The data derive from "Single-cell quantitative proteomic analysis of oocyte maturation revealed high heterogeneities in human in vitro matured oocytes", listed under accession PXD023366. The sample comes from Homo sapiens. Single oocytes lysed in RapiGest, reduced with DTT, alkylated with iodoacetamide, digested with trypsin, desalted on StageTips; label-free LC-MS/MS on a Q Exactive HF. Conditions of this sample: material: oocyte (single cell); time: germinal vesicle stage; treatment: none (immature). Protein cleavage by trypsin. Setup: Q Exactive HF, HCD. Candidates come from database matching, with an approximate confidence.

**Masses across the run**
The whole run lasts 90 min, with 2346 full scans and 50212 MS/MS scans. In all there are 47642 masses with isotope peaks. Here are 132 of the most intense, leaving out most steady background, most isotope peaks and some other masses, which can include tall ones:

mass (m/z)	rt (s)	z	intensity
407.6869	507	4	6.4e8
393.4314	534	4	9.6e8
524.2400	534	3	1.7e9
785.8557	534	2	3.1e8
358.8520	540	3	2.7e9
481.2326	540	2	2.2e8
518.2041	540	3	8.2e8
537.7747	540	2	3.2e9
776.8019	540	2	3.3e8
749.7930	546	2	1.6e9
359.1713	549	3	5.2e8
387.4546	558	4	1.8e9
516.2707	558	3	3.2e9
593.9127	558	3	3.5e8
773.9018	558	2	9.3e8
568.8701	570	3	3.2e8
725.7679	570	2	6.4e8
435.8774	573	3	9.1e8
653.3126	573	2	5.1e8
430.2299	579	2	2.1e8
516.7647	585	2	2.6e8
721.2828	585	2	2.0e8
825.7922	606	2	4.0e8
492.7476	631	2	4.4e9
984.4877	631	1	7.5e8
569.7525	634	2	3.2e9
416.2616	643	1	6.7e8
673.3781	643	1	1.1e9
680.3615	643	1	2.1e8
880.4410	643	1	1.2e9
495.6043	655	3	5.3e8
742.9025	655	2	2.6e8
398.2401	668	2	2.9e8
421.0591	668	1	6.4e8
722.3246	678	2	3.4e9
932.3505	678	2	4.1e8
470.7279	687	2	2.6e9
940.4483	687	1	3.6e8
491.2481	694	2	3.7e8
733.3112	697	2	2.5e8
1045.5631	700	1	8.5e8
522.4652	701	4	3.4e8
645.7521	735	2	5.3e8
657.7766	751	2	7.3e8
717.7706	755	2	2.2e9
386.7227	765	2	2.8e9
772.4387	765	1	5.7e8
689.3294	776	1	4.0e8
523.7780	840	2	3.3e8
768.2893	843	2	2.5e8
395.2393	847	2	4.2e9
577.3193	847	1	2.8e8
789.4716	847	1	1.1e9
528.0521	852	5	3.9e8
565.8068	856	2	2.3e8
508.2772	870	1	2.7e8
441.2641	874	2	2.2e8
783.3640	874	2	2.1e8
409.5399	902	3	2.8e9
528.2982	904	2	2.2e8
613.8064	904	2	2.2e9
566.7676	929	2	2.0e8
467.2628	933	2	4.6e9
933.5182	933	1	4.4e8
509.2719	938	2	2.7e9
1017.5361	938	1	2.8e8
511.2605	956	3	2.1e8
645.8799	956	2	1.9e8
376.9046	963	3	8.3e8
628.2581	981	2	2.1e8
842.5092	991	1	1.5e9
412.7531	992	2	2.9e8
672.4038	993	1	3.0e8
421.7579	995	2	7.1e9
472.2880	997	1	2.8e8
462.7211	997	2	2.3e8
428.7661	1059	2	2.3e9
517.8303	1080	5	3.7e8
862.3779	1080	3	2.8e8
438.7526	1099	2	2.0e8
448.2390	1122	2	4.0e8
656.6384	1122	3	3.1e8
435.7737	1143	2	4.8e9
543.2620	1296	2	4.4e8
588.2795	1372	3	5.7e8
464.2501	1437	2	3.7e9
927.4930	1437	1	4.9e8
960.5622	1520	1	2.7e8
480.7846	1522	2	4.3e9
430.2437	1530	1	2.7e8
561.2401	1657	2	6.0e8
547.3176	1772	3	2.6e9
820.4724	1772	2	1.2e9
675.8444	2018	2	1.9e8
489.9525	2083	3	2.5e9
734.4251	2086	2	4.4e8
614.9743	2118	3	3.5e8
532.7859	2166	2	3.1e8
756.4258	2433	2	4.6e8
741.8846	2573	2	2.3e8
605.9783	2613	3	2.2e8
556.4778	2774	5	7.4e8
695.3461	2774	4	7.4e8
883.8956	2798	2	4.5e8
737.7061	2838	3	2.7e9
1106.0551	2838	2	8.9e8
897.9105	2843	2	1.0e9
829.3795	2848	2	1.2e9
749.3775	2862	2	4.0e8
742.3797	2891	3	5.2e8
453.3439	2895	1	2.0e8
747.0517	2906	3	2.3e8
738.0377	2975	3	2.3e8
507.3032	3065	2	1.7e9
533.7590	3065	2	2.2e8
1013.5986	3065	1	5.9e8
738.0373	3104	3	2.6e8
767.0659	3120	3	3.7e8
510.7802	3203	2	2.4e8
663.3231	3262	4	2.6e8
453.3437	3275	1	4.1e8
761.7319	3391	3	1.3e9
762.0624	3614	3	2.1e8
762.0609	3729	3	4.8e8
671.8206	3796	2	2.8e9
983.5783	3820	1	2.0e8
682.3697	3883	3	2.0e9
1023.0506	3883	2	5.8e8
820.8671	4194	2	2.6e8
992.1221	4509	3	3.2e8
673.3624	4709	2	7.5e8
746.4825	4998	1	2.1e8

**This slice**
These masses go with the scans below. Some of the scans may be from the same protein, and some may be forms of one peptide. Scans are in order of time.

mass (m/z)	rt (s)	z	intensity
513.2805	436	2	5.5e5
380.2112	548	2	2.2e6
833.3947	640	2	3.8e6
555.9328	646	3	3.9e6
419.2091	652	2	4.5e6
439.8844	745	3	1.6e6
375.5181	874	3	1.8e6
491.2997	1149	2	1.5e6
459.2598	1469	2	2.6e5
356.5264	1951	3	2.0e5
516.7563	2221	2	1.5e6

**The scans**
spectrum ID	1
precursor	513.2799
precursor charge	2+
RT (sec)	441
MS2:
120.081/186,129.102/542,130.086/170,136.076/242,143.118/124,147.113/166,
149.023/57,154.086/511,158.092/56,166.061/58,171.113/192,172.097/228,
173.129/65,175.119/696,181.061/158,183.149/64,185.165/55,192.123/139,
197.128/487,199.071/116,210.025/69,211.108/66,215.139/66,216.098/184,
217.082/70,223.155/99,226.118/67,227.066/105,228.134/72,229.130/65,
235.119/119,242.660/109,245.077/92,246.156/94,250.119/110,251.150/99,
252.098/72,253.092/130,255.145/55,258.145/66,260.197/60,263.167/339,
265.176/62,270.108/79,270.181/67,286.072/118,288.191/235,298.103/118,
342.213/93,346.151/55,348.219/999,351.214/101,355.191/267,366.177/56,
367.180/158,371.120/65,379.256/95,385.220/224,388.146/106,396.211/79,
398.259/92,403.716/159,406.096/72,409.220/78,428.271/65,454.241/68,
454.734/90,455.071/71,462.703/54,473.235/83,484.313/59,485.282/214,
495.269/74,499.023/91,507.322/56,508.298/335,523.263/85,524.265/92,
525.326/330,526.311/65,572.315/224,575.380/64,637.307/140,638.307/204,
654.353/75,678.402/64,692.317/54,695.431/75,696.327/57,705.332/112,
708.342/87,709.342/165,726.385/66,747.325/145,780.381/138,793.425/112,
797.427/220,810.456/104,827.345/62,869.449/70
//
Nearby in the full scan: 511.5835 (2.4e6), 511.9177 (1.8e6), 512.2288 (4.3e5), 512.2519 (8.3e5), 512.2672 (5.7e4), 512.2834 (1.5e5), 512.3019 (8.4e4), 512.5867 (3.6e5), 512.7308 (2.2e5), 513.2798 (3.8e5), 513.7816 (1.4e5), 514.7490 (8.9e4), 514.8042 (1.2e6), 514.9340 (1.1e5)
Best match: SQDGLPPRR [99%]
Protein: Acyl-coenzyme A thioesterase 9, mitochondrial (ACOT9, Q9Y305)
Assignments: 175.119 [y1] | 428.271 [y3] | 525.326 [y4] | 263.167 [y4(2+)] | 695.431 [y6] | 348.219 [y6(2+)] | 810.456 [y7] | 216.098 [b2] | 388.146 [b4] | 158.092 [y1-NH3] | 508.298 [y4-NH3] | 678.402 [y6-NH3] | 793.425 [y7-NH3] | 199.071 [b2-NH3] | 371.120 [b4-NH3] | 351.214 [int(PPR)]

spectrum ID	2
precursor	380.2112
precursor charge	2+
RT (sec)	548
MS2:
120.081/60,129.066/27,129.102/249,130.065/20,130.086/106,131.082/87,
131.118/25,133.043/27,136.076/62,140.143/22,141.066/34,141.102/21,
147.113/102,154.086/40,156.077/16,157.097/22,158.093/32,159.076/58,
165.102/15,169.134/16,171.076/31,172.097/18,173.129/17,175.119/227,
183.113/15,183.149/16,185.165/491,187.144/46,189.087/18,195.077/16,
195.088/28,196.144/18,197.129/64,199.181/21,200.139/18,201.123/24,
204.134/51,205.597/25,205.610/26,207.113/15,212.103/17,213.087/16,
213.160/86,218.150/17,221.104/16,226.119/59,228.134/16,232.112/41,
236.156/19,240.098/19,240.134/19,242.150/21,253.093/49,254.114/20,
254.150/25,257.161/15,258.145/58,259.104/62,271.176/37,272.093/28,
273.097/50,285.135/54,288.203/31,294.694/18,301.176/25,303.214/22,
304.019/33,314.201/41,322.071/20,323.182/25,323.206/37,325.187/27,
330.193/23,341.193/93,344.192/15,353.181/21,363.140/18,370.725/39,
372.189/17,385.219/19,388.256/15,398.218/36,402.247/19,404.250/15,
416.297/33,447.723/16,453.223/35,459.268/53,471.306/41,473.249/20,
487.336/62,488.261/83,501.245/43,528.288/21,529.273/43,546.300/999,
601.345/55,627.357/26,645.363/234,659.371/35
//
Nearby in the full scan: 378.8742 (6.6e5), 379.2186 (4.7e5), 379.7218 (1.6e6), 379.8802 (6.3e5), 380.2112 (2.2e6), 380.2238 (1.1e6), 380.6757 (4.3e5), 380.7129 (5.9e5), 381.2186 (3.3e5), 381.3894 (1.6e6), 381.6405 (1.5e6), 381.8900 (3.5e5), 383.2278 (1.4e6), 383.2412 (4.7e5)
Best match: GTLFHGK [75%]
Protein: Transducin-like enhancer protein 7 (TLE7, A0A1W2PR48), if the peptide is right
Assignments: 147.113 [y1] | 204.134 [y2] | 341.193 [y3] | 488.261 [y4] | 601.345 [y5] | 301.176 [y5(2+)] | 159.076 [b2] | 129.102 [y1-H2O] | 130.086 [y1-NH3] | 323.182 [y3-H2O] | 141.066 [b2-H2O] | 254.150 [b3-H2O] | 131.082 [a2] | 120.081 [imm. F]

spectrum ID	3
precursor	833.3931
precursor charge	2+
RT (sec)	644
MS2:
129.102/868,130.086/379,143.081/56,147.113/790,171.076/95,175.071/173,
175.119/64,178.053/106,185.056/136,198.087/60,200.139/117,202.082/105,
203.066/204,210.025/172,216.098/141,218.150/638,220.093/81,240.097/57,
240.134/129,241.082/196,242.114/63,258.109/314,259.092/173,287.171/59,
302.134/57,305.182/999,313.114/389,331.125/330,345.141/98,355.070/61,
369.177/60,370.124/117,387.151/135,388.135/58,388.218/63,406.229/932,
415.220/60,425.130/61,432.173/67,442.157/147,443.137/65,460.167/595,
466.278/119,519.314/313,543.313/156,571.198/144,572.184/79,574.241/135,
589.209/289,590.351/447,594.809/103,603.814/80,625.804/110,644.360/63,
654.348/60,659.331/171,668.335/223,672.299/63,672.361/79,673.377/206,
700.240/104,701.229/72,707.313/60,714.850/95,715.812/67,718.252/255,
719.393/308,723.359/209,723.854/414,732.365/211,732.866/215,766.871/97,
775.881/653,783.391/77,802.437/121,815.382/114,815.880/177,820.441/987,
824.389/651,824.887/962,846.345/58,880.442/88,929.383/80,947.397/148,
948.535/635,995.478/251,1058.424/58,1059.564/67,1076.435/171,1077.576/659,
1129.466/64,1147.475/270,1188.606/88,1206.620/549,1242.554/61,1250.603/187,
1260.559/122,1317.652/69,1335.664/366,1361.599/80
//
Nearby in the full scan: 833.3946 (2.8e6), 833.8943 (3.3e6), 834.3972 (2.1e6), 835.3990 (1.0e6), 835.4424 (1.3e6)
Best match: DSQEEEKTEALTSAK [99%]
Protein: Gelsolin (GSN, P06396)
Assignments: 147.113 [y1] | 218.150 [y2] | 305.182 [y3] | 406.229 [y4] | 519.314 [y5] | 590.351 [y6] | 719.393 [y7] | 820.441 [y8] | 948.535 [y9] | 1077.576 [y10] | 1206.620 [y11] | 603.814 [y11(2+)] | 1335.664 [y12] | 668.335 [y12(2+)] | 732.365 [y13(2+)] | 775.881 [y14(2+)] | 203.066 [b2] | 331.125 [b3] | 460.167 [b4] | 589.209 [b5] | 718.252 [b6] | 846.345 [b7] | 947.397 [b8] | 1076.435 [b9] | 1147.475 [b10] | 574.241 [b10(2+)] | 1260.559 [b11] | 1361.599 [b12] | 129.102 [y1-H2O] | 130.086 [y1-NH3] | 200.139 [y2-H2O] | 287.171 [y3-H2O] | 388.218 [y4-H2O] | 802.437 [y8-H2O] | 1059.564 [y10-H2O] | 1188.606 [y11-H2O] | 594.809 [y11-H2O(2+)] | 1317.652 [y12-H2O] | 659.331 [y12-H2O(2+)] | 723.359 [y13-H2O(2+)] | 723.854 [y13-NH3(2+)] | 766.871 [y14-H2O(2+)] | 185.056 [b2-H2O] | 313.114 [b3-H2O] | 442.157 [b4-H2O] | 443.137 [b4-NH3] | 571.198 [b5-H2O] | 572.184 [b5-NH3] | 700.240 [b6-H2O] | 701.229 [b6-NH3] | 929.383 [b8-H2O] | 1058.424 [b9-H2O] | 1129.466 [b10-H2O] | 1242.554 [b11-H2O] | 672.299 [b12-H2O(2+)] | 715.812 [b13-H2O(2+)] | 175.071 [a2] | 432.173 [a4] | 824.389 [prec-H2O(2+)] | 824.887 [prec-NH3(2+)] | 198.087 [int(SQ-H2O)] | 216.098 [int(SQ)] | 240.097 [int(QE-H2O)] | 241.082 [int(EE-H2O)] | 258.109 [int(QE)] | 259.092 [int(EE)] | 302.134 [int(TEA)] | 345.141 [int(SQE)] | 370.124 [int(EEE-H2O)] | 387.151 [int(QEE)] | 388.135 [int(EEE)] | 415.220 [int(TEAL)] | 732.866 [y13(2+) iso1]

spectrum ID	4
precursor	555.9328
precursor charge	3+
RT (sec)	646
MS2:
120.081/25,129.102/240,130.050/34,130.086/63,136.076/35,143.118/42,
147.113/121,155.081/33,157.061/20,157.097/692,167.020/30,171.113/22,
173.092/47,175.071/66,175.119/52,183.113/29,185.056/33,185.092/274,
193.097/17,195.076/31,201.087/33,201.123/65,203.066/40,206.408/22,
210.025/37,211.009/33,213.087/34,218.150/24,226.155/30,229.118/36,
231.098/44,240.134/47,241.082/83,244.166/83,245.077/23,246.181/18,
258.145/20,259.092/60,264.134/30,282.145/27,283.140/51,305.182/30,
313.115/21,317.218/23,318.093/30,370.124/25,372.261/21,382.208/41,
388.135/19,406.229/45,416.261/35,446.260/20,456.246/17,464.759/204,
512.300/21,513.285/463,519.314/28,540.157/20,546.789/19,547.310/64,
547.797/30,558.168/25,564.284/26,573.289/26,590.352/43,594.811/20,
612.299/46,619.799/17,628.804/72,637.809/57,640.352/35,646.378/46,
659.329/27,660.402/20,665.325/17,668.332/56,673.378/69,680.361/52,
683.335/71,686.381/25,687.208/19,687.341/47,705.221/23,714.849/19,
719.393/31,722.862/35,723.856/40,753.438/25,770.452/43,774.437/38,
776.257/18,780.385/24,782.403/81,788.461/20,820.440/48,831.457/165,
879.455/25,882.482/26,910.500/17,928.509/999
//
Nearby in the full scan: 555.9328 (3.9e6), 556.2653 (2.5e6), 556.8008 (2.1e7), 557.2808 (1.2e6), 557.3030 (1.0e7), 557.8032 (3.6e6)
Same neutral mass as scan 3, at another charge and at about the same time. Shared peaks include scan 3's y2, y3, y4, y5, y6, y7, y8 and y12(2+).
Best match: DSQEEEKTEALTSAK [90%]
Protein: Gelsolin (GSN, P06396)
Assignments: 147.113 [y1] | 218.150 [y2] | 305.182 [y3] | 406.229 [y4] | 519.314 [y5] | 590.352 [y6] | 719.393 [y7] | 820.440 [y8] | 668.332 [y12(2+)] | 203.066 [b2] | 129.102 [y1-H2O] | 130.086 [y1-NH3] | 201.123 [y2-NH3] | 594.811 [y11-H2O(2+)] | 659.329 [y12-H2O(2+)] | 723.856 [y13-NH3(2+)] | 185.056 [b2-H2O] | 313.115 [b3-H2O] | 175.071 [a2]

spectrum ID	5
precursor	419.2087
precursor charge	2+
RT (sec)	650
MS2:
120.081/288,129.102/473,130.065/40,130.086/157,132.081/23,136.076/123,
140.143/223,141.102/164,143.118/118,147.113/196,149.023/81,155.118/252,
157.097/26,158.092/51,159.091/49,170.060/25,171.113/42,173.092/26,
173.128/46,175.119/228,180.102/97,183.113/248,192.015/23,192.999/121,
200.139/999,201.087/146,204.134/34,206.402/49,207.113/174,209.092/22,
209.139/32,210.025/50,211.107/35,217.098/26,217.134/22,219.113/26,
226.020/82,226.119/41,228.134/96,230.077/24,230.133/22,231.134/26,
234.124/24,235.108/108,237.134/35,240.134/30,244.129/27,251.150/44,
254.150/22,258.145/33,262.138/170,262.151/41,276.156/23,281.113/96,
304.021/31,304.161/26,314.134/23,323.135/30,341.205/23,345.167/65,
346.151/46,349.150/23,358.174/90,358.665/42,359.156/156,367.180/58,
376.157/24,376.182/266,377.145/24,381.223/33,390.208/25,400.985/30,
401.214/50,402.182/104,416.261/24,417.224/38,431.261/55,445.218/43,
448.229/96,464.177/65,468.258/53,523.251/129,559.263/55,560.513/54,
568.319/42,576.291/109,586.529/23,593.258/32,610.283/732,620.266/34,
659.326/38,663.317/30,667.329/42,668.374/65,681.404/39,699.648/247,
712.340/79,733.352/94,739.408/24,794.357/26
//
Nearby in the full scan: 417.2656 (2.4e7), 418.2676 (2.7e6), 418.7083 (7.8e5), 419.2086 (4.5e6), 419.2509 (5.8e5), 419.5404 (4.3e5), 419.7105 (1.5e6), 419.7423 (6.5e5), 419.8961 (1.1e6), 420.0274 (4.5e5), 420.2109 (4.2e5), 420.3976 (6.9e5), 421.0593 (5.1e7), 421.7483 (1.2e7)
Best match: NISFNDK [99%]
Protein: Ezrin (EZR, P15311) (or a close relative)
Assignments: 147.113 [y1] | 262.138 [y2] | 376.182 [y3] | 523.251 [y4] | 610.283 [y5] | 228.134 [b2] | 129.102 [y1-H2O] | 130.086 [y1-NH3] | 244.129 [y2-H2O] | 358.174 [y3-H2O] | 359.156 [y3-NH3] | 593.258 [y5-NH3] | 211.107 [b2-NH3] | 200.139 [a2] | 349.150 [int(SFN)] | 377.145 [int(FND)] | 464.177 [int(SFND)] | 120.081 [imm. F]

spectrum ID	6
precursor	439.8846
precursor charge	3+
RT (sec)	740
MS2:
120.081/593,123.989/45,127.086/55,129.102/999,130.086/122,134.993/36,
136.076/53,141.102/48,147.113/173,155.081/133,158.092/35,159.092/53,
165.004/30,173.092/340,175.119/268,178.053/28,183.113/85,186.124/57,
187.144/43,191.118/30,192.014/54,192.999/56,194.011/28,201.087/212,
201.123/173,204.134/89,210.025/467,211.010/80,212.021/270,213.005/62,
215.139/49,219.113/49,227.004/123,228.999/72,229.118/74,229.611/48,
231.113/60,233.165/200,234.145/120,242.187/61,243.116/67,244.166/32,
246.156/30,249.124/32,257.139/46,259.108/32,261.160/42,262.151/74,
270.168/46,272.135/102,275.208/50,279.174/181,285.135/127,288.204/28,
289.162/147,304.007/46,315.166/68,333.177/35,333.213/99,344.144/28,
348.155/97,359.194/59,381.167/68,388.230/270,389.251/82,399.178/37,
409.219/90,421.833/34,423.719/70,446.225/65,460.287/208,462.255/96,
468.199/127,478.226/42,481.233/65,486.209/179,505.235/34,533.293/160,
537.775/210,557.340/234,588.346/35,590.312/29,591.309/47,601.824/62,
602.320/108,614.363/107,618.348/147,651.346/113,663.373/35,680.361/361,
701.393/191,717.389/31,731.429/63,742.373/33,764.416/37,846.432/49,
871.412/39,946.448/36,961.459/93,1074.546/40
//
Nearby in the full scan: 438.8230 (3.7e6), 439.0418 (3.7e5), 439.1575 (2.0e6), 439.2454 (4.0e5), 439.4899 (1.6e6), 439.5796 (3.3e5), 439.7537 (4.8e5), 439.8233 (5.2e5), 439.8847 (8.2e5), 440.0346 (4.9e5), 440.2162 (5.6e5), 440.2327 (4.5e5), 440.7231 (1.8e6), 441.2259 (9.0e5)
Best match: HFNSMSGPATLR [99%]
Protein: Acyl-coenzyme A thioesterase 9, mitochondrial (ACOT9, Q9Y305)
Assignments: 175.119 [y1] | 288.204 [y2] | 389.251 [y3] | 460.287 [y4] | 557.340 [y5] | 279.174 [y5(2+)] | 614.363 [y6] | 701.393 [y7] | 285.135 [b2] | 399.178 [b3] | 486.209 [b4] | 158.092 [y1-NH3] | 186.124 [y3-H2O(2+)] | 270.168 [y5-H2O(2+)] | 381.167 [b3-H2O] | 468.199 [b4-H2O] | 257.139 [a2] | 120.081 [imm. F]

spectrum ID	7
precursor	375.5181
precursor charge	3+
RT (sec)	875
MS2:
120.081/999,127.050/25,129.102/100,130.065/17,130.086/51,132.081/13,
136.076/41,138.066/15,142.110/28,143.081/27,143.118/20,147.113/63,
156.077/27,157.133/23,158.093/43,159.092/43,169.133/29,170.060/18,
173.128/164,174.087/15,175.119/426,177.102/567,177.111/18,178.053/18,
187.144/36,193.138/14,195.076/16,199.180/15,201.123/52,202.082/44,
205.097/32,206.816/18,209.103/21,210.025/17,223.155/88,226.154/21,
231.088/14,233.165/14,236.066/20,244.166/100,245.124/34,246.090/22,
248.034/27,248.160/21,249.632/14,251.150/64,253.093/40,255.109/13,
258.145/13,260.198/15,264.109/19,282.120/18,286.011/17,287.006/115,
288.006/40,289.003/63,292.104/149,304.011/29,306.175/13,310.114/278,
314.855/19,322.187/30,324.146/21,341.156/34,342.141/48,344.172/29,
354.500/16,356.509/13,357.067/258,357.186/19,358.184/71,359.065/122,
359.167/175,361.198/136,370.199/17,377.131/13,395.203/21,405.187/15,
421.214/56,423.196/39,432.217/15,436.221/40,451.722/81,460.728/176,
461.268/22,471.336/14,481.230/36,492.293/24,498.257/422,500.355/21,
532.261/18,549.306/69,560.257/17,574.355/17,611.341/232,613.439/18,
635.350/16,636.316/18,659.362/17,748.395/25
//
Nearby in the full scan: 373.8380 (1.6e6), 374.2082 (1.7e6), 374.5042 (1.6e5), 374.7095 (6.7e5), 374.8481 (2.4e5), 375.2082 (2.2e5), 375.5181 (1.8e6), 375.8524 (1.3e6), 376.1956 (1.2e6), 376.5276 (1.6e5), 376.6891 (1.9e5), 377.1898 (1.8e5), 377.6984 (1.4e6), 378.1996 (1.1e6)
Best match: GFGDHIHWR [99%]
Protein: Thioredoxin domain-containing protein 12 (TXNDC12, O95881)
Assignments: 175.119 [y1] | 361.198 [y2] | 498.257 [y3] | 249.632 [y3(2+)] | 611.341 [y4] | 306.175 [y4(2+)] | 748.395 [y5] | 432.217 [y6(2+)] | 460.728 [y7(2+)] | 356.509 [y8(3+)] | 205.097 [b2] | 158.093 [y1-NH3] | 344.172 [y2-NH3] | 481.230 [y3-NH3] | 451.722 [y7-H2O(2+)] | 177.102 [a2] | 223.155 [int(HI-CO)] | 251.150 [int(HI)] | 253.093 [int(DH)] | 310.114 [int(GDH)] | 324.146 [int(HW)] | 423.196 [int(GDHI)] | 120.081 [imm. F] | 159.092 [imm. W]

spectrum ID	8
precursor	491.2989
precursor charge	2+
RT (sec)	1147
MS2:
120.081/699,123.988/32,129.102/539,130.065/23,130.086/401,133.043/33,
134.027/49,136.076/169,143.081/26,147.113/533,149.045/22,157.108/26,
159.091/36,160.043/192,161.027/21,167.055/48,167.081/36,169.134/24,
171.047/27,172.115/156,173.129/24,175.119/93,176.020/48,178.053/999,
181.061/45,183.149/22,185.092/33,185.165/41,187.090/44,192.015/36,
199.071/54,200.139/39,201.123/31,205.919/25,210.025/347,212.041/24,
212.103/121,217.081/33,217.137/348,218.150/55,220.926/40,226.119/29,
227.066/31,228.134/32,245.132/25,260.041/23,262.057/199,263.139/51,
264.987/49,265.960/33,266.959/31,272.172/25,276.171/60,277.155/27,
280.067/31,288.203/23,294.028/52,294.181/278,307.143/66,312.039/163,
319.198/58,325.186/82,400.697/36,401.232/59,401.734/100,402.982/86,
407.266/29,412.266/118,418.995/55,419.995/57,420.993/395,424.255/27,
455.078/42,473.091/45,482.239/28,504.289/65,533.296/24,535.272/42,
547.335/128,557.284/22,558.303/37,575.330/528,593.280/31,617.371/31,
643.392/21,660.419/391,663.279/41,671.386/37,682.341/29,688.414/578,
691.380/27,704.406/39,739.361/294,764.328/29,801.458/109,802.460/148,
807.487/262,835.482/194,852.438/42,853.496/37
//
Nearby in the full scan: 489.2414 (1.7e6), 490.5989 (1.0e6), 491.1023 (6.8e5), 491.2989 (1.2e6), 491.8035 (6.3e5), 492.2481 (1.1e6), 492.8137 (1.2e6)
Best match: RIAAYLFK [95%]
Protein: Clathrin heavy chain 1 (CLTC, Q00610)
Assignments: 147.113 [y1] | 294.181 [y2] | 407.266 [y3] | 412.266 [b4] | 575.330 [b5] | 688.414 [b6] | 835.482 [b7] | 129.102 [y1-H2O] | 130.086 [y1-NH3] | 276.171 [y2-H2O] | 277.155 [y2-NH3] | 558.303 [b5-NH3] | 671.386 [b6-NH3] | 547.335 [a5] | 660.419 [a6] | 807.487 [a7] | 120.081 [imm. F] | 136.076 [imm. Y]
Probably co-isolated: MIGFSETAK, charge 2, m/z 492.25; its peaks: 218.150 [y2] | 245.132 [b2] | 319.198 [y3] | 535.272 [y5] | 682.341 [y6] | 739.361 [y7]

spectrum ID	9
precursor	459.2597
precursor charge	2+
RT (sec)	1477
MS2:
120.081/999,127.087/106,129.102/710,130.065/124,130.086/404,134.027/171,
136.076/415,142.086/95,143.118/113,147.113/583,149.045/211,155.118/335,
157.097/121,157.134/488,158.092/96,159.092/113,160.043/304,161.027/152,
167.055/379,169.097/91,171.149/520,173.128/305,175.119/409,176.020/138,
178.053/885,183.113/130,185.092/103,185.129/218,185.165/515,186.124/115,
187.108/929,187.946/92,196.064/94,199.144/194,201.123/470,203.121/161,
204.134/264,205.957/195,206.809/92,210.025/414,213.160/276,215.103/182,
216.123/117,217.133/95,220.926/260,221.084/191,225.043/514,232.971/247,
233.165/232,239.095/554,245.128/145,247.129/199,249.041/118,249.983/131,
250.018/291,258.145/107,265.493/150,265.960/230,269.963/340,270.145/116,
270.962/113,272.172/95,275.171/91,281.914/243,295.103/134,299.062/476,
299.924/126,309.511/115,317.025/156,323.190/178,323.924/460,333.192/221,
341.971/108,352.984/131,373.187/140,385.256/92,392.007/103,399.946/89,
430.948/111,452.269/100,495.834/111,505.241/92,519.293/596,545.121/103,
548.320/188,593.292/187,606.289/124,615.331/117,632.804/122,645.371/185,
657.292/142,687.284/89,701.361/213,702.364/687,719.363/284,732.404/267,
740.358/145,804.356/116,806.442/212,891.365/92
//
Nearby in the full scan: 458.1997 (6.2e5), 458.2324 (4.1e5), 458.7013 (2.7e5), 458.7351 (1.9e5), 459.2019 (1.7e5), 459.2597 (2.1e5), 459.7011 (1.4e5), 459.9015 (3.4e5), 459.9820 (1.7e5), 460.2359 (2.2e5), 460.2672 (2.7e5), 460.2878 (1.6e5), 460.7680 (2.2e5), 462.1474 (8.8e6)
Best match: VVLTGDWK [90%]
Protein: Phosphatidylserine decarboxylase proenzyme, mitochondrial (PISD, Q9UG56)
Assignments: 147.113 [y1] | 333.192 [y2] | 505.241 [y4] | 606.289 [y5] | 199.144 [b2] | 129.102 [y1-H2O] | 130.086 [y1-NH3] | 701.361 [y6-H2O] | 171.149 [a2] | 159.092 [imm. W]

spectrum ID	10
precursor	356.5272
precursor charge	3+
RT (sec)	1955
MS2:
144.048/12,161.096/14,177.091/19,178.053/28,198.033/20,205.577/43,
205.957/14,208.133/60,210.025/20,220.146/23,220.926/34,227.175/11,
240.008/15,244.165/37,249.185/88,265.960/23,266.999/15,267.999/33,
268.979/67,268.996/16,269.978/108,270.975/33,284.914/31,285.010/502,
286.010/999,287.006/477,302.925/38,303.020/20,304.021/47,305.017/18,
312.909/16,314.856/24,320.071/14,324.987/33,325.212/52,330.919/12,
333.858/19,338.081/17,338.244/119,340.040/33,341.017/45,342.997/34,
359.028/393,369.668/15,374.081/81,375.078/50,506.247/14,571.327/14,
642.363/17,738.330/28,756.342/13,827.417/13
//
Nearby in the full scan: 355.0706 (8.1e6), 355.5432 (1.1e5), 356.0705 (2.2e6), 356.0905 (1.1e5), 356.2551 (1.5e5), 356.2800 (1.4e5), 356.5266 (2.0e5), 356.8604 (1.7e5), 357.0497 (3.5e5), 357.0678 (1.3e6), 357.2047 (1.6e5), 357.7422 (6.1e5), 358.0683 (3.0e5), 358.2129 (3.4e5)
Best match: unknown

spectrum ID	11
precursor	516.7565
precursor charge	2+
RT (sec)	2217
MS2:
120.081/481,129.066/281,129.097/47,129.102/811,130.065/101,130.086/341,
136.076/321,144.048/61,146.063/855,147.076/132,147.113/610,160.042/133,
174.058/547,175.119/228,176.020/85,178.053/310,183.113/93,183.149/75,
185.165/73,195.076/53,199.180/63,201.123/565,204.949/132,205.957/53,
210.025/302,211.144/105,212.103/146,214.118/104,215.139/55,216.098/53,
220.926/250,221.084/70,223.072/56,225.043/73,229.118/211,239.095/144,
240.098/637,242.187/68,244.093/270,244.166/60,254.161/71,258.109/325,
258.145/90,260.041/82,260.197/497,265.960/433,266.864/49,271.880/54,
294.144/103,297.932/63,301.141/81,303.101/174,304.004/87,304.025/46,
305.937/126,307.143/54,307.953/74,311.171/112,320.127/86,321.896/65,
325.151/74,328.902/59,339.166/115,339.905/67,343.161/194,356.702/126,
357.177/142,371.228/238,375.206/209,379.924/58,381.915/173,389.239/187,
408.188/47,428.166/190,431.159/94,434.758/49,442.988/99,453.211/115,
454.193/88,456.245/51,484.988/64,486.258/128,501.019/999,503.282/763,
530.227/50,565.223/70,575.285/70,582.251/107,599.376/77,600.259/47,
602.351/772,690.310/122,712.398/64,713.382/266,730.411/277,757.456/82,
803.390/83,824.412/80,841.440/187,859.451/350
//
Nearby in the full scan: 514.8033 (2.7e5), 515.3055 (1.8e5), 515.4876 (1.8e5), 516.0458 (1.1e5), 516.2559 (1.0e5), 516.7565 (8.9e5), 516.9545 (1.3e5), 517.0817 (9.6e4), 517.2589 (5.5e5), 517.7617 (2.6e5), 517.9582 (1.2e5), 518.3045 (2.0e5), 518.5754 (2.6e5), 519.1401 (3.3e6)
Best match: [Acetyl]-MEQVNELK [99%]
Protein: Stress-induced-phosphoprotein 1 (STIP1, P31948)
Assignments: 147.113 [y1] | 260.197 [y2] | 389.239 [y3] | 503.282 [y4] | 602.351 [y5] | 730.411 [y6] | 859.451 [y7] | 174.058 [b1] | 303.101 [b2] | 431.159 [b3] | 530.227 [b4] | 129.102 [y1-H2O] | 130.086 [y1-NH3] | 242.187 [y2-H2O] | 371.228 [y3-H2O] | 486.258 [y4-NH3] | 712.398 [y6-H2O] | 713.382 [y6-NH3] | 356.702 [y6-H2O(2+)] | 841.440 [y7-H2O] | 146.063 [a1] | 325.151 [int(VNE-H2O)] | 339.166 [int(EQV-H2O)] | 343.161 [int(VNE)] | 357.177 [int(EQV)] | 456.245 [int(VNEL)]

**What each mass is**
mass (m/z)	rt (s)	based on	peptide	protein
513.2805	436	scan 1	SQDGLPPRR	ACOT9
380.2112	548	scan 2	GTLFHGK (uncertain)	TLE7, if the peptide is right
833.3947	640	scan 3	DSQEEEKTEALTSAK	GSN
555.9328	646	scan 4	DSQEEEKTEALTSAK	GSN
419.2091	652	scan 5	NISFNDK	EZR (or a close relative)
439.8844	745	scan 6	HFNSMSGPATLR	ACOT9
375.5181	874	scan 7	GFGDHIHWR	TXNDC12
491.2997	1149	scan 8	RIAAYLFK	CLTC
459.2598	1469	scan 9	VVLTGDWK	PISD
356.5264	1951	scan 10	unlabelled	-
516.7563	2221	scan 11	[Acetyl]-MEQVNELK	STIP1

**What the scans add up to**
- Scans 1 and 6: 2 peptides of Acyl-coenzyme A thioesterase 9, mitochondrial (ACOT9, Q9Y305). These scans cover residues 74-82 and 421-432 of its 439 residues.